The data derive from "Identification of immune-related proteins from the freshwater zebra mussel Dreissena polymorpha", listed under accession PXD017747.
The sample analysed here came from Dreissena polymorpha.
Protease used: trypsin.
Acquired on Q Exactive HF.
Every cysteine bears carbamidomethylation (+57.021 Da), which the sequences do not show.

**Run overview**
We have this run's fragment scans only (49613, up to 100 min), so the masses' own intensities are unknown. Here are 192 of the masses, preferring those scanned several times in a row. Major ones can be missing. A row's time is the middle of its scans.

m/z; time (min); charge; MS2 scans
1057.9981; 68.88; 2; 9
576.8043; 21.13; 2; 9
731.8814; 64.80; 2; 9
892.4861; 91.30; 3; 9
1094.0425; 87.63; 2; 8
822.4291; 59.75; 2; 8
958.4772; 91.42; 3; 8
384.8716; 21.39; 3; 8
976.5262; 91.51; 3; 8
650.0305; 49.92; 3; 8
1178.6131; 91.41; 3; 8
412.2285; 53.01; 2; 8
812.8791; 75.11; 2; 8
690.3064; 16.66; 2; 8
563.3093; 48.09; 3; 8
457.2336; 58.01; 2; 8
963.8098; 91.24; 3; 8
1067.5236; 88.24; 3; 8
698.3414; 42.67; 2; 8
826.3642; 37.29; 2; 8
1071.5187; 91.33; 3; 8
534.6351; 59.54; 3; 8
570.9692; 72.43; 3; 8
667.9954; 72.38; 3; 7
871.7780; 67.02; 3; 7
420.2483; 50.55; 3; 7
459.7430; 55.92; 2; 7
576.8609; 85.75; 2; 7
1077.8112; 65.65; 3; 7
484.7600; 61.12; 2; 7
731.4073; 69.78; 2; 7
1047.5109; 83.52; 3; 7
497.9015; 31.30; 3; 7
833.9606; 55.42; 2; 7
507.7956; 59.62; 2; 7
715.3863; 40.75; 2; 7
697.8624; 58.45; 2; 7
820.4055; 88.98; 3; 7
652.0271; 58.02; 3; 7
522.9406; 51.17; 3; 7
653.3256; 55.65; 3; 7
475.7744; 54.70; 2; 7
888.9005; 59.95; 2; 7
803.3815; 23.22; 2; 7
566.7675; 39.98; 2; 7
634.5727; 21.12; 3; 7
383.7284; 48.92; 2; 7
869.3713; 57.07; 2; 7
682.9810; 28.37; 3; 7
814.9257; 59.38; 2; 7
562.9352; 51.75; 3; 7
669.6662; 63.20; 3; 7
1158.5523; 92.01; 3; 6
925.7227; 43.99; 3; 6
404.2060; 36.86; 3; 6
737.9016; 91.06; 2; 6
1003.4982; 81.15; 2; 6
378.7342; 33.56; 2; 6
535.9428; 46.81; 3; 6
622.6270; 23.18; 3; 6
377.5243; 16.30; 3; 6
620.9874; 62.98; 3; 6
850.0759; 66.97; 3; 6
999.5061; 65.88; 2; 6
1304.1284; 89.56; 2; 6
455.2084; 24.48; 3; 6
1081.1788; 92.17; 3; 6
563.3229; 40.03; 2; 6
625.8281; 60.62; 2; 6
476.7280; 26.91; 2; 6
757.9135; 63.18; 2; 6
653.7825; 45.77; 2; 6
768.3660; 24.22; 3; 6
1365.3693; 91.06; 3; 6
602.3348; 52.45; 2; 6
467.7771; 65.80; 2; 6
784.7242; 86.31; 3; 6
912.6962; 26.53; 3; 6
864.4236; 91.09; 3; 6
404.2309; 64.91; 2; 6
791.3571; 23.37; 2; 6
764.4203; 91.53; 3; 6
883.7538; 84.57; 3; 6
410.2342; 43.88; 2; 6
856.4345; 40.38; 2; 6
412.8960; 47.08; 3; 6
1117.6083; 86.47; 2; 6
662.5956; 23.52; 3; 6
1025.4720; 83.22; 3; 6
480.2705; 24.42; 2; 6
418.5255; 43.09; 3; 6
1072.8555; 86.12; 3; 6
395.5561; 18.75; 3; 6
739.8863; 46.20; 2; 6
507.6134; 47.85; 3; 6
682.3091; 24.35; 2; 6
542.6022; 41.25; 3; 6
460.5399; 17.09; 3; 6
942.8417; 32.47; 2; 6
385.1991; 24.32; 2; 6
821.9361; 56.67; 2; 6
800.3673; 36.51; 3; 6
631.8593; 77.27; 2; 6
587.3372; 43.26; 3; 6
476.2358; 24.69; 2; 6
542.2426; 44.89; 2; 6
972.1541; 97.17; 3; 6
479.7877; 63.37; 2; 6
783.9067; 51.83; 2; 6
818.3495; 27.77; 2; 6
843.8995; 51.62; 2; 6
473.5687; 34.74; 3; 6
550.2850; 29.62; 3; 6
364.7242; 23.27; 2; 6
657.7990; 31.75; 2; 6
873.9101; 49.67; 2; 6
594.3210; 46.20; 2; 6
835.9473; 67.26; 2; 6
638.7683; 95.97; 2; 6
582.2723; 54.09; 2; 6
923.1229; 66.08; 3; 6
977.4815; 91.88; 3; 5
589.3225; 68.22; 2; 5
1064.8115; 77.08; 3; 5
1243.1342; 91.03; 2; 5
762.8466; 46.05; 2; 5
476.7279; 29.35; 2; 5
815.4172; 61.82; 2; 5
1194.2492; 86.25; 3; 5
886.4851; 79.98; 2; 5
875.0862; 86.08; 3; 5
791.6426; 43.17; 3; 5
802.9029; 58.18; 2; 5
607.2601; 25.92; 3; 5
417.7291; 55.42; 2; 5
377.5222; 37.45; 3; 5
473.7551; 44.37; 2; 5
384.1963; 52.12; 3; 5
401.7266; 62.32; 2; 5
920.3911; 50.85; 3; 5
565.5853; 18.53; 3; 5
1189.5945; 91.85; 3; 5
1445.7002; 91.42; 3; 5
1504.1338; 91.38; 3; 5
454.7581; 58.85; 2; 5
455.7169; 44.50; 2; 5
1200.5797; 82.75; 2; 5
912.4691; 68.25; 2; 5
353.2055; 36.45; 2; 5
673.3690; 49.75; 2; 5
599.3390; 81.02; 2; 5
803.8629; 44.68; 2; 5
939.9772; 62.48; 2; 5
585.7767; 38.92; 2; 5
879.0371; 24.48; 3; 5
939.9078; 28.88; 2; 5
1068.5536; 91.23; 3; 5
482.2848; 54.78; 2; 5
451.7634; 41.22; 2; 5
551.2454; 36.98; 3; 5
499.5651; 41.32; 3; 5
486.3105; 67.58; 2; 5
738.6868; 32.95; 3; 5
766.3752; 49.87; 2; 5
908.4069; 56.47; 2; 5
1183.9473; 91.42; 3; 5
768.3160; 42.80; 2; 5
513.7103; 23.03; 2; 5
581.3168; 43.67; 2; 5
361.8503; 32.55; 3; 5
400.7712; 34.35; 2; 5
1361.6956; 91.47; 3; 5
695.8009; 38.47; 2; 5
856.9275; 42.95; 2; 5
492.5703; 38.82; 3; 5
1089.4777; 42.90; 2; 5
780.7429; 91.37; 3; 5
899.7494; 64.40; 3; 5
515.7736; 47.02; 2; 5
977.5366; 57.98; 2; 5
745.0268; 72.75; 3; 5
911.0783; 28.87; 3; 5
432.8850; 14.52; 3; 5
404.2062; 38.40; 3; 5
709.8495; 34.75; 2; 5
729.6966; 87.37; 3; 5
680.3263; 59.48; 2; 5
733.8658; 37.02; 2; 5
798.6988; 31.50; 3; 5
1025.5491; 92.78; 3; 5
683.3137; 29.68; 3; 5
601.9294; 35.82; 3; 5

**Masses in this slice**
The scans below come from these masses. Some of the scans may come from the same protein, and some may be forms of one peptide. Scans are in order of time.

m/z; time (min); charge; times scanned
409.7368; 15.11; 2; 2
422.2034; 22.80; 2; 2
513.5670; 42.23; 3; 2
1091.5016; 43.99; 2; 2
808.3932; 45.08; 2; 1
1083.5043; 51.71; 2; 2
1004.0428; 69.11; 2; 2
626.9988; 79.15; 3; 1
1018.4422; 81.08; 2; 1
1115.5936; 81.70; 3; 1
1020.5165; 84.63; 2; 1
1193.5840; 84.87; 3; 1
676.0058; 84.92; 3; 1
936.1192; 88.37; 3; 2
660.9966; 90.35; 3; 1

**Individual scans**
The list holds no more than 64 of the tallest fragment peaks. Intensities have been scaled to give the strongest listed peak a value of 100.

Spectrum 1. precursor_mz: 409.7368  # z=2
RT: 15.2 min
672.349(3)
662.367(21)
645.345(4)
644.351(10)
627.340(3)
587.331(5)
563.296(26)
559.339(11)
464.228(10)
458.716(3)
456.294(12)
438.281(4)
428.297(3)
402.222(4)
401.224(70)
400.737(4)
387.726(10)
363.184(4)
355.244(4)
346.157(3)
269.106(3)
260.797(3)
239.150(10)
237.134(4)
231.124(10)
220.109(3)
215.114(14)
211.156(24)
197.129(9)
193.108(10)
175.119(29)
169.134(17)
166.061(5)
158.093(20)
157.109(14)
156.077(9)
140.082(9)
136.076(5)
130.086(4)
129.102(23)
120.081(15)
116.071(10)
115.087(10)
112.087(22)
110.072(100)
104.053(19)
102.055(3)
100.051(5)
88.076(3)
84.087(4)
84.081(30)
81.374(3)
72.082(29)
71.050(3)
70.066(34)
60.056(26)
Fragment ions:
401.224	parent-NH3²⁺
175.119	y1
72.082	V immonium
563.296	y5
112.087	R-NH3 immonium
662.367	y6
158.093	y1-NH3
104.053	M immonium
215.114	y2-NH3
157.109	y1-H2O
456.294	b4
559.339	a5
464.228	y4
644.351	b6
239.150	b2-NH3
587.331	b5
645.345	y6-NH3
355.244	b3
438.281	b4-H2O
400.737	parent-H2O²⁺
363.184	y3
346.157	y3-NH3
627.340	b6-NH3
428.297	a4
ID: RVVTMGR
Assignment confidence: 0.99
Protein: Uncharacterized protein (DPMN_187041, A0A9D4I8P9)

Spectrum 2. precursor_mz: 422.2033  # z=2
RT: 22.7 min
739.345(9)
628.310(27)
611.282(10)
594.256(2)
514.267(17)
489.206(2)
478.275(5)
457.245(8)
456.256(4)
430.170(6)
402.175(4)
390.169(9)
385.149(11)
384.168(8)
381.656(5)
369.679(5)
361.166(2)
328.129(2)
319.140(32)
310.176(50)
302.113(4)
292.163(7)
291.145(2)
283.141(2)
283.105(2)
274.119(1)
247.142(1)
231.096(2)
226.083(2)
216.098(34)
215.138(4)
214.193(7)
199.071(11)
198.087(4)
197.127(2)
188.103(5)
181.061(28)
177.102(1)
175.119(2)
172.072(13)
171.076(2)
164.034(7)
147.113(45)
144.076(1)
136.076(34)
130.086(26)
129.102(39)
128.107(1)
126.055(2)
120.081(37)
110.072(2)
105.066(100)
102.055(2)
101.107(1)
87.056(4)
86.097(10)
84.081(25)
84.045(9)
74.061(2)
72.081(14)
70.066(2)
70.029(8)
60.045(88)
Fragment ions:
60.045	a1
310.176	y2
147.113	y1
129.102	y1-H2O
120.081	F immonium
136.076	Y immonium
216.098	b2
319.140	NGF internal
628.310	y5
130.086	y1-NH3
84.081	K-NH3 immonium
514.267	y4
172.072	NG internal
199.071	b2-NH3
611.282	y5-NH3
84.045	Q-NH3 immonium
739.345	y6-NH3
457.245	y3
292.163	y2-H2O
188.103	a2
87.056	N immonium
198.087	b2-H2O
144.076	NG-CO internal
101.107	K immonium
ID: SQNGFYK
Assignment confidence: 0.99
Protein: Uncharacterized protein (DPMN_187041, A0A9D4I8P9)

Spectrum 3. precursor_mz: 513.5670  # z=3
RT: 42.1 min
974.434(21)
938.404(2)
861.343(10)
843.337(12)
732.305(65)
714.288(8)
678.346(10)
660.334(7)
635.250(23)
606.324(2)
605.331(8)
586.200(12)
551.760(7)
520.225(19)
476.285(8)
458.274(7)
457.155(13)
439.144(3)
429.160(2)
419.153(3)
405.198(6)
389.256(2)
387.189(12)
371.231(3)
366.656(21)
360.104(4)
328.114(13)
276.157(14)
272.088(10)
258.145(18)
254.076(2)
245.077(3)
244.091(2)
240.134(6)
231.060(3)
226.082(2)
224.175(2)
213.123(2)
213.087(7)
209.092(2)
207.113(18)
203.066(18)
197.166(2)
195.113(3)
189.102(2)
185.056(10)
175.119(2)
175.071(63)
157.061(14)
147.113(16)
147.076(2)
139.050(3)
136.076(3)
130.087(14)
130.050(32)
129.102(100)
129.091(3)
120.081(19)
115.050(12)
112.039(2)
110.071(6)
Fragment ions:
129.102	y1-H2O
732.305	y6
175.071	a2
635.250	y5
366.656	y6²⁺
974.434	y8
120.081	F immonium
520.225	y4
203.066	b2
258.145	y2-H2O
147.113	y1
276.157	y2
130.087	y1-NH3
457.155	EPDD internal
328.114	PDD internal
843.337	y7-H2O
586.200	PDDEE internal
387.189	y3-H2O
272.088	b3-H2O
185.056	b2-H2O
678.346	b6
861.343	y7
476.285	SFKL internal
714.288	y6-H2O
213.087	PD internal
660.334	b6-H2O
405.198	y3
360.104	DDE internal
245.077	DE internal
231.060	DD internal
419.153	b4-H2O
371.231	KLE internal
389.256	FKL internal
ID: DSSFKLEPDDEEK
Assignment confidence: 0.99
Protein: Uncharacterized protein (DPMN_187041, A0A9D4I8P9)

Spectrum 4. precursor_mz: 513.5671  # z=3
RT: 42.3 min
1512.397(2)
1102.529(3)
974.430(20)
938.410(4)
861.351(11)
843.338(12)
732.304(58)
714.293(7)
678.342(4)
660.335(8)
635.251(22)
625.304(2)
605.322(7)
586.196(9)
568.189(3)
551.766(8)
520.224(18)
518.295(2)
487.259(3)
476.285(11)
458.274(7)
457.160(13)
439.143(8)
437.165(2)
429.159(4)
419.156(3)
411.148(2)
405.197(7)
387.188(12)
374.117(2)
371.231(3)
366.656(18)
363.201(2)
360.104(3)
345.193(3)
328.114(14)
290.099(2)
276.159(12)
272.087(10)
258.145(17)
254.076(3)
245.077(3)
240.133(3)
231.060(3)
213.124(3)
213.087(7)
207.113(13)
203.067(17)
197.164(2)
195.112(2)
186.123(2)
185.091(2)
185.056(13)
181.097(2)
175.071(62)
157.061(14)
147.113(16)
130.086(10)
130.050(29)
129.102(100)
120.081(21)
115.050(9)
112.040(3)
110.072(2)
The same precursor as scan 3 and at about the same time. Recurring here: that scan's y2, y3, y4, y5, y6, y6²⁺, y7 and y8.
Fragment ions:
129.102	y1-H2O
175.071	a2
732.304	y6
635.251	y5
120.081	F immonium
974.430	y8
520.224	y4
366.656	y6²⁺
203.067	b2
258.145	y2-H2O
147.113	y1
328.114	PDD internal
185.056	b2-H2O
457.160	EPDD internal
843.338	y7-H2O
387.188	y3-H2O
276.159	y2
476.285	SFKL internal
861.351	y7
130.086	y1-NH3
272.087	b3-H2O
586.196	PDDEE internal
660.335	b6-H2O
551.766	y9²⁺
405.197	y3
213.087	PD internal
714.293	y6-H2O
678.342	b6
245.077	DE internal
371.231	KLE internal
419.156	b4-H2O
231.060	DD internal
360.104	DDE internal
1102.529	y9
345.193	SFK-H2O internal
374.117	DEE internal
518.295	FKLE internal
363.201	SFK internal
625.304	y10²⁺
185.091	PD-CO internal
437.165	b4
290.099	b3
ID: DSSFKLEPDDEEK
Assignment confidence: 0.99
Protein: Uncharacterized protein (DPMN_187041, A0A9D4I8P9)

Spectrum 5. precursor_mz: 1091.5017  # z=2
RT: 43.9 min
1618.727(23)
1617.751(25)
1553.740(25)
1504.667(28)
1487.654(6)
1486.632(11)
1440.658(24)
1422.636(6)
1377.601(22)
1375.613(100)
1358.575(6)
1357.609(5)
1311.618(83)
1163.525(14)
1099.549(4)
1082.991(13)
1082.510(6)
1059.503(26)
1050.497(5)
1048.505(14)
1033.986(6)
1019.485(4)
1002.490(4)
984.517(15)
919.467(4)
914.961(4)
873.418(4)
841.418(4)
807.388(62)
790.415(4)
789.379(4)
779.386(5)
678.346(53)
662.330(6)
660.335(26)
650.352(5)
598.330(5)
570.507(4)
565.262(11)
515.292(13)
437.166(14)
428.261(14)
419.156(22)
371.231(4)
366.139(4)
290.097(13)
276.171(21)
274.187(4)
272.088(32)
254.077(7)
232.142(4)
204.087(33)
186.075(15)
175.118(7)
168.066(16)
Compared with scan 4, this peptide measures about 643.31 Da heavier. Recurring here: scan 4's b3, b4 and b6. Moved by the same mass: scan 4's y1 to 790.415 (y7 here), y2 to 919.467 (y8 here), y3 to 1048.505 (y9 here), y4 to 1163.525 (y10 here), y6 to 1375.613 (y12 here).
Fragment ions:
1375.613	y12
1311.618	y12-CH4SO
807.388	b7
678.346	b6
272.088	b3-H2O
1504.667	y13
1059.503	parent-CH4SO²⁺
660.335	b6-H2O
1617.751	y14
1553.740	y14-CH4SO
1440.658	y13-CH4SO
419.156	b4-H2O
276.171	FK internal
984.517	y9-CH4SO
428.261	y4
437.166	b4
1048.505	y9
1163.525	y10
290.097	b3
515.292	y5
1082.991	parent-NH3²⁺
565.262	b5
1486.632	y13-H2O
175.118	y1
1358.575	y12-NH3
662.330	y6
1487.654	y13-NH3
1033.986	y18²⁺
1082.510	parent-H2O²⁺
650.352	a6
1357.609	y12-H2O
598.330	y6-CH4SO
371.231	KLE internal
919.467	y8
841.418	y15-CH4SO²⁺
790.415	y7
789.379	b7-H2O
873.418	y15²⁺
232.142	y2
1019.485	b9
ID: DSSFKLEPDDEEKM(+15.99)SPVGR
Assignment confidence: 0.99
Protein: Uncharacterized protein (DPMN_187041, A0A9D4I8P9)

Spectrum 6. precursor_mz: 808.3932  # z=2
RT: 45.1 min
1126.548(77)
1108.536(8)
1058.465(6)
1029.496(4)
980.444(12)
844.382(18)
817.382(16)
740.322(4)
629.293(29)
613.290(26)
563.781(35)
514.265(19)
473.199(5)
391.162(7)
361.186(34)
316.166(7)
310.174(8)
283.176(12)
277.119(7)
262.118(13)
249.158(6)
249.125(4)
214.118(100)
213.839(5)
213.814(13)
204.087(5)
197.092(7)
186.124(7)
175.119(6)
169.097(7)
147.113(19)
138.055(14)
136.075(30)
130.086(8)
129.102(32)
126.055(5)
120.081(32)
Compared with scan 2, this peptide measures about 772.38 Da heavier. Recurring here: that scan's y1, y2 and y4.
Fragment ions:
214.118	b2
1126.548	y10
563.781	y10²⁺
361.186	b3
129.102	y1-H2O
120.081	F immonium
136.075	Y immonium
629.293	y5
613.290	PGKSQN(+0.98) internal
514.265	y4
147.113	y1
844.382	y7
262.118	NF internal
283.176	PGK internal
1108.536	y10-H2O
130.086	y1-NH3
310.174	y2
197.092	b2-NH3
391.162	NFE internal
277.119	FE internal
186.124	a2
473.199	b4-NH3
1029.496	y9
740.322	y6-NH3
249.125	FE-CO internal
ID: VNFEPGKSQN(+0.98)GFYK
Assignment confidence: 0.99
Protein: Uncharacterized protein (DPMN_187041, A0A9D4I8P9)

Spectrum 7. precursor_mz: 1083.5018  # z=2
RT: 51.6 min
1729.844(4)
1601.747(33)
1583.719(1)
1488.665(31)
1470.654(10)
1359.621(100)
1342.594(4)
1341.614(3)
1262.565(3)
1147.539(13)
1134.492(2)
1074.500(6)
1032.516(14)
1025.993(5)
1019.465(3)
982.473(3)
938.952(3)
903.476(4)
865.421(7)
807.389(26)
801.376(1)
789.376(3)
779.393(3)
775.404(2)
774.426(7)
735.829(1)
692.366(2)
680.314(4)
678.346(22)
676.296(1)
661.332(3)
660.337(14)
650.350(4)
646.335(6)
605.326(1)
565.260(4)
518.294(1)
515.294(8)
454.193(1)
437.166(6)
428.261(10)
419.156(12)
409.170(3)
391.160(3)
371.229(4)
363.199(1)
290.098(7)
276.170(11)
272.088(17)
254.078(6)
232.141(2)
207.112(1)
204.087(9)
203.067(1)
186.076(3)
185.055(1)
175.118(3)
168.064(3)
Relative to scan 5, this peptide measures about 16.00 Da lighter. Shared peaks include that scan's b5, b6, b7, b9, y1, y2, y4 and y5. Shifted by that mass: that scan's y6 to 646.335, y7 to 774.426, y8 to 903.476, y9 to 1032.516, y10 to 1147.539.
Fragment ions:
1359.621	y12
1601.747	y14
1488.665	y13
807.389	b7
678.346	b6
272.088	b3-H2O
1032.516	y9
660.337	b6-H2O
1147.539	y10
419.156	b4-H2O
276.170	FK internal
1470.654	y13-H2O
428.261	y4
515.294	y5
774.426	y7
290.098	b3
865.421	y15²⁺
646.335	y6
437.166	b4
1074.500	parent-H2O²⁺
1025.993	y18²⁺
565.260	b5
1729.844	y15
903.476	y8
1342.594	y12-NH3
680.314	y12²⁺
650.350	a6
371.229	KLE internal
1262.565	y11
1341.614	y12-H2O
175.118	y1
938.952	y16²⁺
409.170	a4
789.376	b7-H2O
982.473	y17²⁺
779.393	a7
1019.465	b9
1134.492	b10
232.141	y2
1583.719	y14-H2O
363.199	SFK internal
518.294	FKLE internal
801.376	y14²⁺
735.829	y13-H2O²⁺
203.067	b2
185.055	b2-H2O
ID: DSSFKLEPDDEEKMSPVGR
Assignment confidence: 0.99
Protein: Uncharacterized protein (DPMN_187041, A0A9D4I8P9)

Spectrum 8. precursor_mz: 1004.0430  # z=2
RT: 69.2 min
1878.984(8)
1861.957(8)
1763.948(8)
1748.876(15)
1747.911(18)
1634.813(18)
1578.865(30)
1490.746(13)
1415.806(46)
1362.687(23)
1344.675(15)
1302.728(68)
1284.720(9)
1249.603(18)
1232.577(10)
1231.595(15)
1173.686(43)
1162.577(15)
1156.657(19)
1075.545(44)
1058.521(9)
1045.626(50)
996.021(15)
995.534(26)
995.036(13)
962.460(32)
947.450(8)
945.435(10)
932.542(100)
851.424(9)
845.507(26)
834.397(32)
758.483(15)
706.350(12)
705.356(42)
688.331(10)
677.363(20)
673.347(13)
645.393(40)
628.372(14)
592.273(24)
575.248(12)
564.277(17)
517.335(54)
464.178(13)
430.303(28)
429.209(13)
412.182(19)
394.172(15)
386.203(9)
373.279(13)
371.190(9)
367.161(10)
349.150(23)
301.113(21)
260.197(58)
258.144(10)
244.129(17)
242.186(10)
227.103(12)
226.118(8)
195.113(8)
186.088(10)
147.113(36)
Fragment ions:
932.542	y9
1302.728	y12
260.197	y2
517.335	y5
1045.626	y10
1415.806	y13
1075.545	b9
1173.686	y11
705.356	b6
645.393	y6
147.113	y1
962.460	b8
834.397	b7
1578.865	y14
430.303	y4
995.534	parent-NH3²⁺
845.507	y8
592.273	b5
349.150	GQY internal
1362.687	b12
301.113	DGQ internal
677.363	a6
412.182	b4-NH3
1156.657	y11-NH3
1249.603	b11
1634.813	b15
244.129	b2
564.277	a5
1162.577	b10
1231.595	b11-H2O
758.483	y7
1344.675	b12-H2O
628.372	y6-NH3
995.036	parent-H2O²⁺
464.178	DGQY internal
429.209	b4
1490.746	b13
373.279	y3
575.248	b5-NH3
227.103	b2-NH3
258.144	SGI internal
1232.577	b11-NH3
688.331	b6-NH3
242.186	y2-H2O
945.435	b8-NH3
186.088	GQ internal
386.203	IQSG internal
371.190	LEQ internal
1058.521	b9-NH3
1284.720	y12-H2O
1878.984	y17
226.118	b2-H2O
1861.957	y17-NH3
1763.948	y16
ID: KDGQYLEQISSIQSGIIK
Assignment confidence: 0.99
Protein: Uncharacterized protein (DPMN_187041, A0A9D4I8P9)

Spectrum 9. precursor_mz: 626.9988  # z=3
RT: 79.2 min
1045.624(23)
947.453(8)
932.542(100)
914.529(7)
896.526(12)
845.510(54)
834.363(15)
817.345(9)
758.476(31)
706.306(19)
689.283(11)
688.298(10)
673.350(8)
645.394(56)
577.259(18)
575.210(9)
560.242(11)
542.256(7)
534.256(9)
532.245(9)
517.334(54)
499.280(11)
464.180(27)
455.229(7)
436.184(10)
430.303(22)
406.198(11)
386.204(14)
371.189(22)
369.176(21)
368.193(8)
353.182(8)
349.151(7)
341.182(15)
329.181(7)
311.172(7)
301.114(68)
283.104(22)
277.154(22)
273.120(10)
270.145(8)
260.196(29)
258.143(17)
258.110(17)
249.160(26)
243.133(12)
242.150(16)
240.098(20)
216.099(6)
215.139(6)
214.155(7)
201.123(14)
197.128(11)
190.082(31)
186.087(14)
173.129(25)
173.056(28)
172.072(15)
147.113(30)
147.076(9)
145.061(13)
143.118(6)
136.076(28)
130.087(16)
Relative to scan 8, the neutral mass is about 128.10 Da lighter. Recurring here: scan 8's y2, y4, y5, y6, y7, y8, y9 and y10. Moved by the same mass: that scan's b4 to 301.114 (b3 here), b5 to 464.180 (b4 here), b6 to 577.259 (b5 here), b7 to 706.306 (b6 here), b8 to 834.363 (b7 here).
Fragment ions:
932.542	y9
301.114	b3
645.394	y6
845.510	y8
517.334	y5
758.476	y7
147.113	y1
260.196	y2
173.056	b2
136.076	Y immonium
464.180	b4
249.160	YL-CO internal
173.129	IS-CO internal
1045.624	y10
283.104	b3-H2O
277.154	YL internal
430.303	y4
240.098	EQ-H2O internal
706.306	b6
577.259	b5
258.110	EQ internal
258.143	SGI internal
242.150	QI internal
130.087	y1-NH3
834.363	b7
201.123	IS internal
186.087	GQ internal
386.204	IQSG internal
145.061	a2
243.133	LE internal
689.283	b6-NH3
406.198	YLE internal
560.242	b5-NH3
273.120	a3
436.184	a4
688.298	b6-H2O
817.345	b7-NH3
534.256	QYLE internal
947.453	b8
329.181	QIS internal
311.172	QIS-H2O internal
214.155	QI-CO internal
349.151	GQY internal
914.529	y9-H2O
216.099	QS internal
215.139	LE-CO internal
ID: DGQYLEQISSIQSGIIK
Assignment confidence: 0.99
Protein: Uncharacterized protein (DPMN_187041, A0A9D4I8P9)

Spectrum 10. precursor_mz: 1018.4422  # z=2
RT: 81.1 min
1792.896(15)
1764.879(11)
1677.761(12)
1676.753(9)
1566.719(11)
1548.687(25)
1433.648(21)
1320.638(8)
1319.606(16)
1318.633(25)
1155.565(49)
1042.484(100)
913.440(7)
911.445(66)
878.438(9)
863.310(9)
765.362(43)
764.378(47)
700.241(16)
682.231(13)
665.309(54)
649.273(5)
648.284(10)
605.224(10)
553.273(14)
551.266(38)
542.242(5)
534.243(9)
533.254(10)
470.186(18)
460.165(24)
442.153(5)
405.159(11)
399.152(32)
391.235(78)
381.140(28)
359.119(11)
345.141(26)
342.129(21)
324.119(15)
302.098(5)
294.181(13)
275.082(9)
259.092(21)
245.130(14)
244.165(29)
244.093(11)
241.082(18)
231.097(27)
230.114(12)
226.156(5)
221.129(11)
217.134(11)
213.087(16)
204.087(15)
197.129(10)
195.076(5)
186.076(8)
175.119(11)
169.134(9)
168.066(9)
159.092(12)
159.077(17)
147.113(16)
Fragment ions:
1042.484	y8
391.235	y3
911.445	y7
665.309	y5
1155.565	y9
764.378	y6
551.266	y4
399.152	b4-H2O
231.097	a2
345.141	TGAD internal
1318.633	y10
1548.687	y12
1433.648	y11
342.129	b3-H2O
259.092	b2
470.186	b5-H2O
241.082	b2-H2O
159.077	TG internal
147.113	y1
700.241	b7-H2O
245.130	IM internal
294.181	y2
1677.761	y14 13C
230.114	TGA internal
405.159	CPF internal
244.093	GAD internal
359.119	GADD internal
533.254	y4-H2O
648.284	y5-NH3
534.243	y4-NH3
863.310	b8-H2O
1676.753	y14
275.082	NC internal
302.098	ADD internal
ID: EETGADDYIMFVNCPFK
Assignment confidence: 0.99
Protein: Uncharacterized protein (DPMN_187041, A0A9D4I8P9)

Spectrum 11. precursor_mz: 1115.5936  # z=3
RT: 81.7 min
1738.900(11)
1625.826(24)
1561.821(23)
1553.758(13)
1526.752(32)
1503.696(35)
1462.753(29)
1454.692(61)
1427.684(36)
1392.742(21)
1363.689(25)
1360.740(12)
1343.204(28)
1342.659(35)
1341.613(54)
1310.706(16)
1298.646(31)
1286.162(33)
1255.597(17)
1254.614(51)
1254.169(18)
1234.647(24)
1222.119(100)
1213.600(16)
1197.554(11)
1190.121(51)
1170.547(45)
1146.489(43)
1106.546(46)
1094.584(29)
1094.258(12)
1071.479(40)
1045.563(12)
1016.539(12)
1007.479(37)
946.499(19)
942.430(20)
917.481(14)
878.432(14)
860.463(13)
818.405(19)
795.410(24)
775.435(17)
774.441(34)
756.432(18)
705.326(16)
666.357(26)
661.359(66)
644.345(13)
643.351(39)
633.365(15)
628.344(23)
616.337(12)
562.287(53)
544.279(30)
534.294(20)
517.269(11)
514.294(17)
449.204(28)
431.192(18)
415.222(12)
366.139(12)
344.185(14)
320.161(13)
Fragment ions:
1222.119	y22²⁺
661.359	b6
562.287	b5
1190.121	y22-CH4SO²⁺
1106.546	y10-CH4SO
1170.547	y10
1071.479	y9
643.351	b6-H2O
1007.479	y9-CH4SO
1427.684	y12
774.441	b7
1286.162	y23²⁺
1526.752	y13
1298.646	y11
544.279	b5-H2O
1462.753	y13-CH4SO
1094.584	parent-CH4SO³⁺ 13C
449.204	b4
666.357	y6
1363.689	y12-CH4SO
1625.826	y14
1234.647	y11-CH4SO
1561.821	y14-CH4SO
942.430	y8
534.294	a5
756.432	b7-H2O
431.192	b4-H2O
1254.169	y23-CH4SO²⁺
1213.600	y22-NH3²⁺
633.365	a6
878.432	y8-CH4SO
860.463	b16²⁺
320.161	b3
415.222	ATEL internal
1094.258	parent-CH4SO³⁺
1738.900	y15
ID: FATELVLKPYTGASQIVVEKVEM(+15.99)EGSSFIR
Assignment confidence: 0.90
Protein: Uncharacterized protein (DPMN_187041, A0A9D4I8P9)

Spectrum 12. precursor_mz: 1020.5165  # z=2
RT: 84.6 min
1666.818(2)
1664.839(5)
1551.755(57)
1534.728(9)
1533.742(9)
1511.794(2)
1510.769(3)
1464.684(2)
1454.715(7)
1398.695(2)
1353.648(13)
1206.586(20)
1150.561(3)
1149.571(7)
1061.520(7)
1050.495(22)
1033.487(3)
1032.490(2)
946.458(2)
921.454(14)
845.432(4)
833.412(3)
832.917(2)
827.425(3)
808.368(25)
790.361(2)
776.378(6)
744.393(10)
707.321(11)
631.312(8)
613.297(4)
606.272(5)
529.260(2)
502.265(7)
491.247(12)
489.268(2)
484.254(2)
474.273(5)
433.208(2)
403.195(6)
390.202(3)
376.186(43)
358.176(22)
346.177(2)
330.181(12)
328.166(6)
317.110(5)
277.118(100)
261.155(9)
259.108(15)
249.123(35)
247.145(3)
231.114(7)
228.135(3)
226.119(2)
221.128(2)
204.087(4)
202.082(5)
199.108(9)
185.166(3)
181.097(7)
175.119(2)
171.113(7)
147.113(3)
Fragment ions: none
ID: unidentified

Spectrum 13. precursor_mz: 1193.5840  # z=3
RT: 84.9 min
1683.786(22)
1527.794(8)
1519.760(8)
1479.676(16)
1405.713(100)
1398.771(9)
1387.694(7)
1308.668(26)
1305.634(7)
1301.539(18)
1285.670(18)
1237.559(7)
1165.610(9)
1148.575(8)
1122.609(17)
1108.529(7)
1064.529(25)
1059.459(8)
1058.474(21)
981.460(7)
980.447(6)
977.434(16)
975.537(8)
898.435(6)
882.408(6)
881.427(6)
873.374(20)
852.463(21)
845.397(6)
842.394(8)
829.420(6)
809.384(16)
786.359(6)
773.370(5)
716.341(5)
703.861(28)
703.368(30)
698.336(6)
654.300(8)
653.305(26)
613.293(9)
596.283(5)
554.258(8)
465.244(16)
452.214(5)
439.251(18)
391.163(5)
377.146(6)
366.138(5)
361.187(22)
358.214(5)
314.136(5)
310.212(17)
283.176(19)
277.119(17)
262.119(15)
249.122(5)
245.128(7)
Fragment ions:
1405.713	y12
703.368	y12²⁺
1308.668	y11
1064.529	y9
361.187	b3
852.463	y7
283.176	PGK internal
613.293	PGKSQN(+0.98) internal
554.258	PPFPD internal
842.394	b8-NH3
1387.694	y12-H2O
391.163	NFE internal
ID: VNFEPGKSQN(+0.98)GFYKGEFELPPFPDFGTWTIK picked at isotope +1
Assignment confidence: 0.45
Other possibilities: VNFEPGKSQNGFYKGEFELPPFPDFGTWTIK picked at isotope +2 (0.10)
A deamidated peptide is hard to tell from a heavier isotope of the unmodified one.
Protein: Uncharacterized protein (DPMN_187041, A0A9D4I8P9), if the peptide is right

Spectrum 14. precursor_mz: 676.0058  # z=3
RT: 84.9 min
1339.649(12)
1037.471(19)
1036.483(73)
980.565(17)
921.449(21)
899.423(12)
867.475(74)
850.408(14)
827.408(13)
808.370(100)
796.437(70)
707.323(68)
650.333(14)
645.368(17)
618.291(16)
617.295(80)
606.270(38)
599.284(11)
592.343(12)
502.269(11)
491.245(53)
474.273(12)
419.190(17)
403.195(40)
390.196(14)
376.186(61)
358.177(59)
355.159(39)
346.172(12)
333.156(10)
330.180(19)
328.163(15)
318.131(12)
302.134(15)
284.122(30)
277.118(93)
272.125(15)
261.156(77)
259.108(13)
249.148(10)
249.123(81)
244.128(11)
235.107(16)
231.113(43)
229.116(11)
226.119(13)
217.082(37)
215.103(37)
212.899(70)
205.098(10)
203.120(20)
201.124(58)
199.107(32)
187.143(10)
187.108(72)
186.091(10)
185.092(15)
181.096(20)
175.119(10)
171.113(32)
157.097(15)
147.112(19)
Fragment ions:
808.370	y7
277.118	b2
249.123	a2
617.295	PTFGVD internal
261.156	y2
1036.483	y9
187.108	VD-CO internal
707.323	y6
376.186	b3
358.177	b3-H2O
201.124	DI-CO internal
491.245	y4
403.195	PTFG internal
606.270	y5
215.103	VD internal
217.082	TD internal
199.107	PT internal
171.113	PT-CO internal
921.449	y8
181.096	PT-H2O internal
147.112	y1
419.190	FGVD internal
272.125	GVD internal
157.097	GV internal
390.196	y3
259.108	b2-H2O
1339.649	y12
318.131	TTD internal
502.269	PTFGV internal
244.128	y2-NH3
229.116	DI internal
205.098	FG internal
ID: EFVLPTFGVDITTDTENK
Assignment confidence: 0.99
Protein: Uncharacterized protein (DPMN_187041, A0A9D4I8P9)

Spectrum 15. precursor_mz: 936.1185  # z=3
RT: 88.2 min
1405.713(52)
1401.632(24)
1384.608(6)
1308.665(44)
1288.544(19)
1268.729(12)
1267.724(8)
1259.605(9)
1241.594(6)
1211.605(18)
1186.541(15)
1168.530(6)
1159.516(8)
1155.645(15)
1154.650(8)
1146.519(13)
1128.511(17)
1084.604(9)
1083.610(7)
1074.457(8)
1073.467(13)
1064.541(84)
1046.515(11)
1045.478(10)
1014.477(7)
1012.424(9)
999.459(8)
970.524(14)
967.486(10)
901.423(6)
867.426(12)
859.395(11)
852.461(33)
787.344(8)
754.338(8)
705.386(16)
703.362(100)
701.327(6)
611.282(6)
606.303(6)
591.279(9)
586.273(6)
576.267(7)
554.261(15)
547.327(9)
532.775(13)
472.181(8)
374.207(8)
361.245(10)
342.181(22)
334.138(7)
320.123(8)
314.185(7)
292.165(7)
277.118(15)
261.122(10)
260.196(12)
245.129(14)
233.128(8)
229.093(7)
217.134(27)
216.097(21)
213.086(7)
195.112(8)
Fragment ions:
703.362	y12²⁺
1064.541	y9
1405.713	y12
1308.665	y11
852.461	y7
217.134	PF-CO internal
1401.632	b12
342.181	PPF internal
216.097	b2
1288.544	b11
1211.605	y10
705.386	y6
554.261	PPFPD internal
277.118	EF internal
245.129	PF internal
532.775	y9²⁺
260.196	y2
1046.515	y9-H2O
361.245	y3
967.486	y8
1012.424	b9
547.327	y4
320.123	N(+0.98)GF internal
1159.516	b10
195.112	PP internal
213.086	PD internal
334.138	GEF internal
292.165	YK internal
606.303	y10²⁺
701.327	b12²⁺
1384.608	b12-NH3
ID: SQN(+0.98)GFYKGEFELPPFPDFGTWTIK
Assignment confidence: 0.90
Protein: Uncharacterized protein (DPMN_187041, A0A9D4I8P9)

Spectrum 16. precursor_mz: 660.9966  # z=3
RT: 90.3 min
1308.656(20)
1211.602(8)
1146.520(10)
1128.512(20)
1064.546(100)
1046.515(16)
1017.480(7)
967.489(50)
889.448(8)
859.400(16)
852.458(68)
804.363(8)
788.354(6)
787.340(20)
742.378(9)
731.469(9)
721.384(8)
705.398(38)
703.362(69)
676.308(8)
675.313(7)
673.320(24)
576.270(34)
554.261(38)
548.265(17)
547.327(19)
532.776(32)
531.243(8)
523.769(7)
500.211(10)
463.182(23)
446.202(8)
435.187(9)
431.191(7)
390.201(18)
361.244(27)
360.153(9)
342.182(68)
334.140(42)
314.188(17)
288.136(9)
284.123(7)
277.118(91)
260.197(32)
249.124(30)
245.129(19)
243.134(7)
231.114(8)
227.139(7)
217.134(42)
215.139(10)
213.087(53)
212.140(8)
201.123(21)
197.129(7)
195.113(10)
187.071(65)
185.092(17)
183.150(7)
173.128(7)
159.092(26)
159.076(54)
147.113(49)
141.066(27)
Compared with scan 15, the neutral mass is about 825.37 Da lighter. Recurring here: that scan's y6, y7, y8, y9, y9²⁺, y10, y11 and y12²⁺. Moved by the same mass: scan 15's b11 to 463.182 (b4 here), b12 to 576.270 (b5 here).
Fragment ions:
1064.546	y9
277.118	EF internal
703.362	y12²⁺
342.182	PPF internal
852.458	y7
187.071	b2
159.076	a2
213.087	PD internal
967.489	y8
147.113	y1
334.140	b3
217.134	PF-CO internal
705.398	y6
554.261	PPFPD internal
576.270	b5
260.197	y2
532.776	y9²⁺
249.124	EF-CO internal
361.244	y3
159.092	W immonium
673.320	b6
463.182	b4
1308.656	y11
245.129	PF internal
547.327	y4
390.201	FEL internal
185.092	PD-CO internal
195.113	PP internal
215.139	TI internal
435.187	a4
288.136	TW internal
360.153	FPD internal
889.448	y15-NH3²⁺
446.202	GTWT internal
1211.602	y10
243.134	EL internal
523.769	y9-H2O²⁺
197.129	TI-H2O internal
ID: GEFELPPFPDFGTWTIK
Assignment confidence: 0.99
Protein: Uncharacterized protein (DPMN_187041, A0A9D4I8P9)

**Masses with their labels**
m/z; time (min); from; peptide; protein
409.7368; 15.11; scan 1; RVVTMGR; Uncharacterized protein (A0A9D4I8P9)
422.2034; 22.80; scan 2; SQNGFYK; Uncharacterized protein (A0A9D4I8P9)
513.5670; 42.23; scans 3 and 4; DSSFKLEPDDEEK; Uncharacterized protein (A0A9D4I8P9)
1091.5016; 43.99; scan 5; DSSFKLEPDDEEKM(+15.99)SPVGR; Uncharacterized protein (A0A9D4I8P9)
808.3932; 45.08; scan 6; VNFEPGKSQN(+0.98)GFYK; Uncharacterized protein (A0A9D4I8P9)
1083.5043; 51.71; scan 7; DSSFKLEPDDEEKMSPVGR; Uncharacterized protein (A0A9D4I8P9)
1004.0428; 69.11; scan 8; KDGQYLEQISSIQSGIIK; Uncharacterized protein (A0A9D4I8P9)
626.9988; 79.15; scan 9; DGQYLEQISSIQSGIIK; Uncharacterized protein (A0A9D4I8P9)
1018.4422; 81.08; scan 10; EETGADDYIMFVNCPFK; Uncharacterized protein (A0A9D4I8P9)
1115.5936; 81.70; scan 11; FATELVLKPYTGASQIVVEKVEM(+15.99)EGSSFIR; Uncharacterized protein (A0A9D4I8P9)
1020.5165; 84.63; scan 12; unknown; -
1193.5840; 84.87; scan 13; VNFEPGKSQN(+0.98)GFYKGEFELPPFPDFGTWTIK picked at isotope +1 (only a guess); Uncharacterized protein (A0A9D4I8P9), if the peptide is right
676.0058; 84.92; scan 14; EFVLPTFGVDITTDTENK; Uncharacterized protein (A0A9D4I8P9)
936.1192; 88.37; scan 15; SQN(+0.98)GFYKGEFELPPFPDFGTWTIK; Uncharacterized protein (A0A9D4I8P9)
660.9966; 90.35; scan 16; GEFELPPFPDFGTWTIK; Uncharacterized protein (A0A9D4I8P9)

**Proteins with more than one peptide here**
- Scans 1, 2, 3, 4, 5, 6, 7, 8, 9, 10, 11, 14, 15 and 16: 12 peptides of Uncharacterized protein (DPMN_187041, A0A9D4I8P9). These scans cover residues 180-210, 229-246, 290-296, 341-357, 407-424, 433-462 and 499-517 of its 896 residues. Scan 13 may belong here too.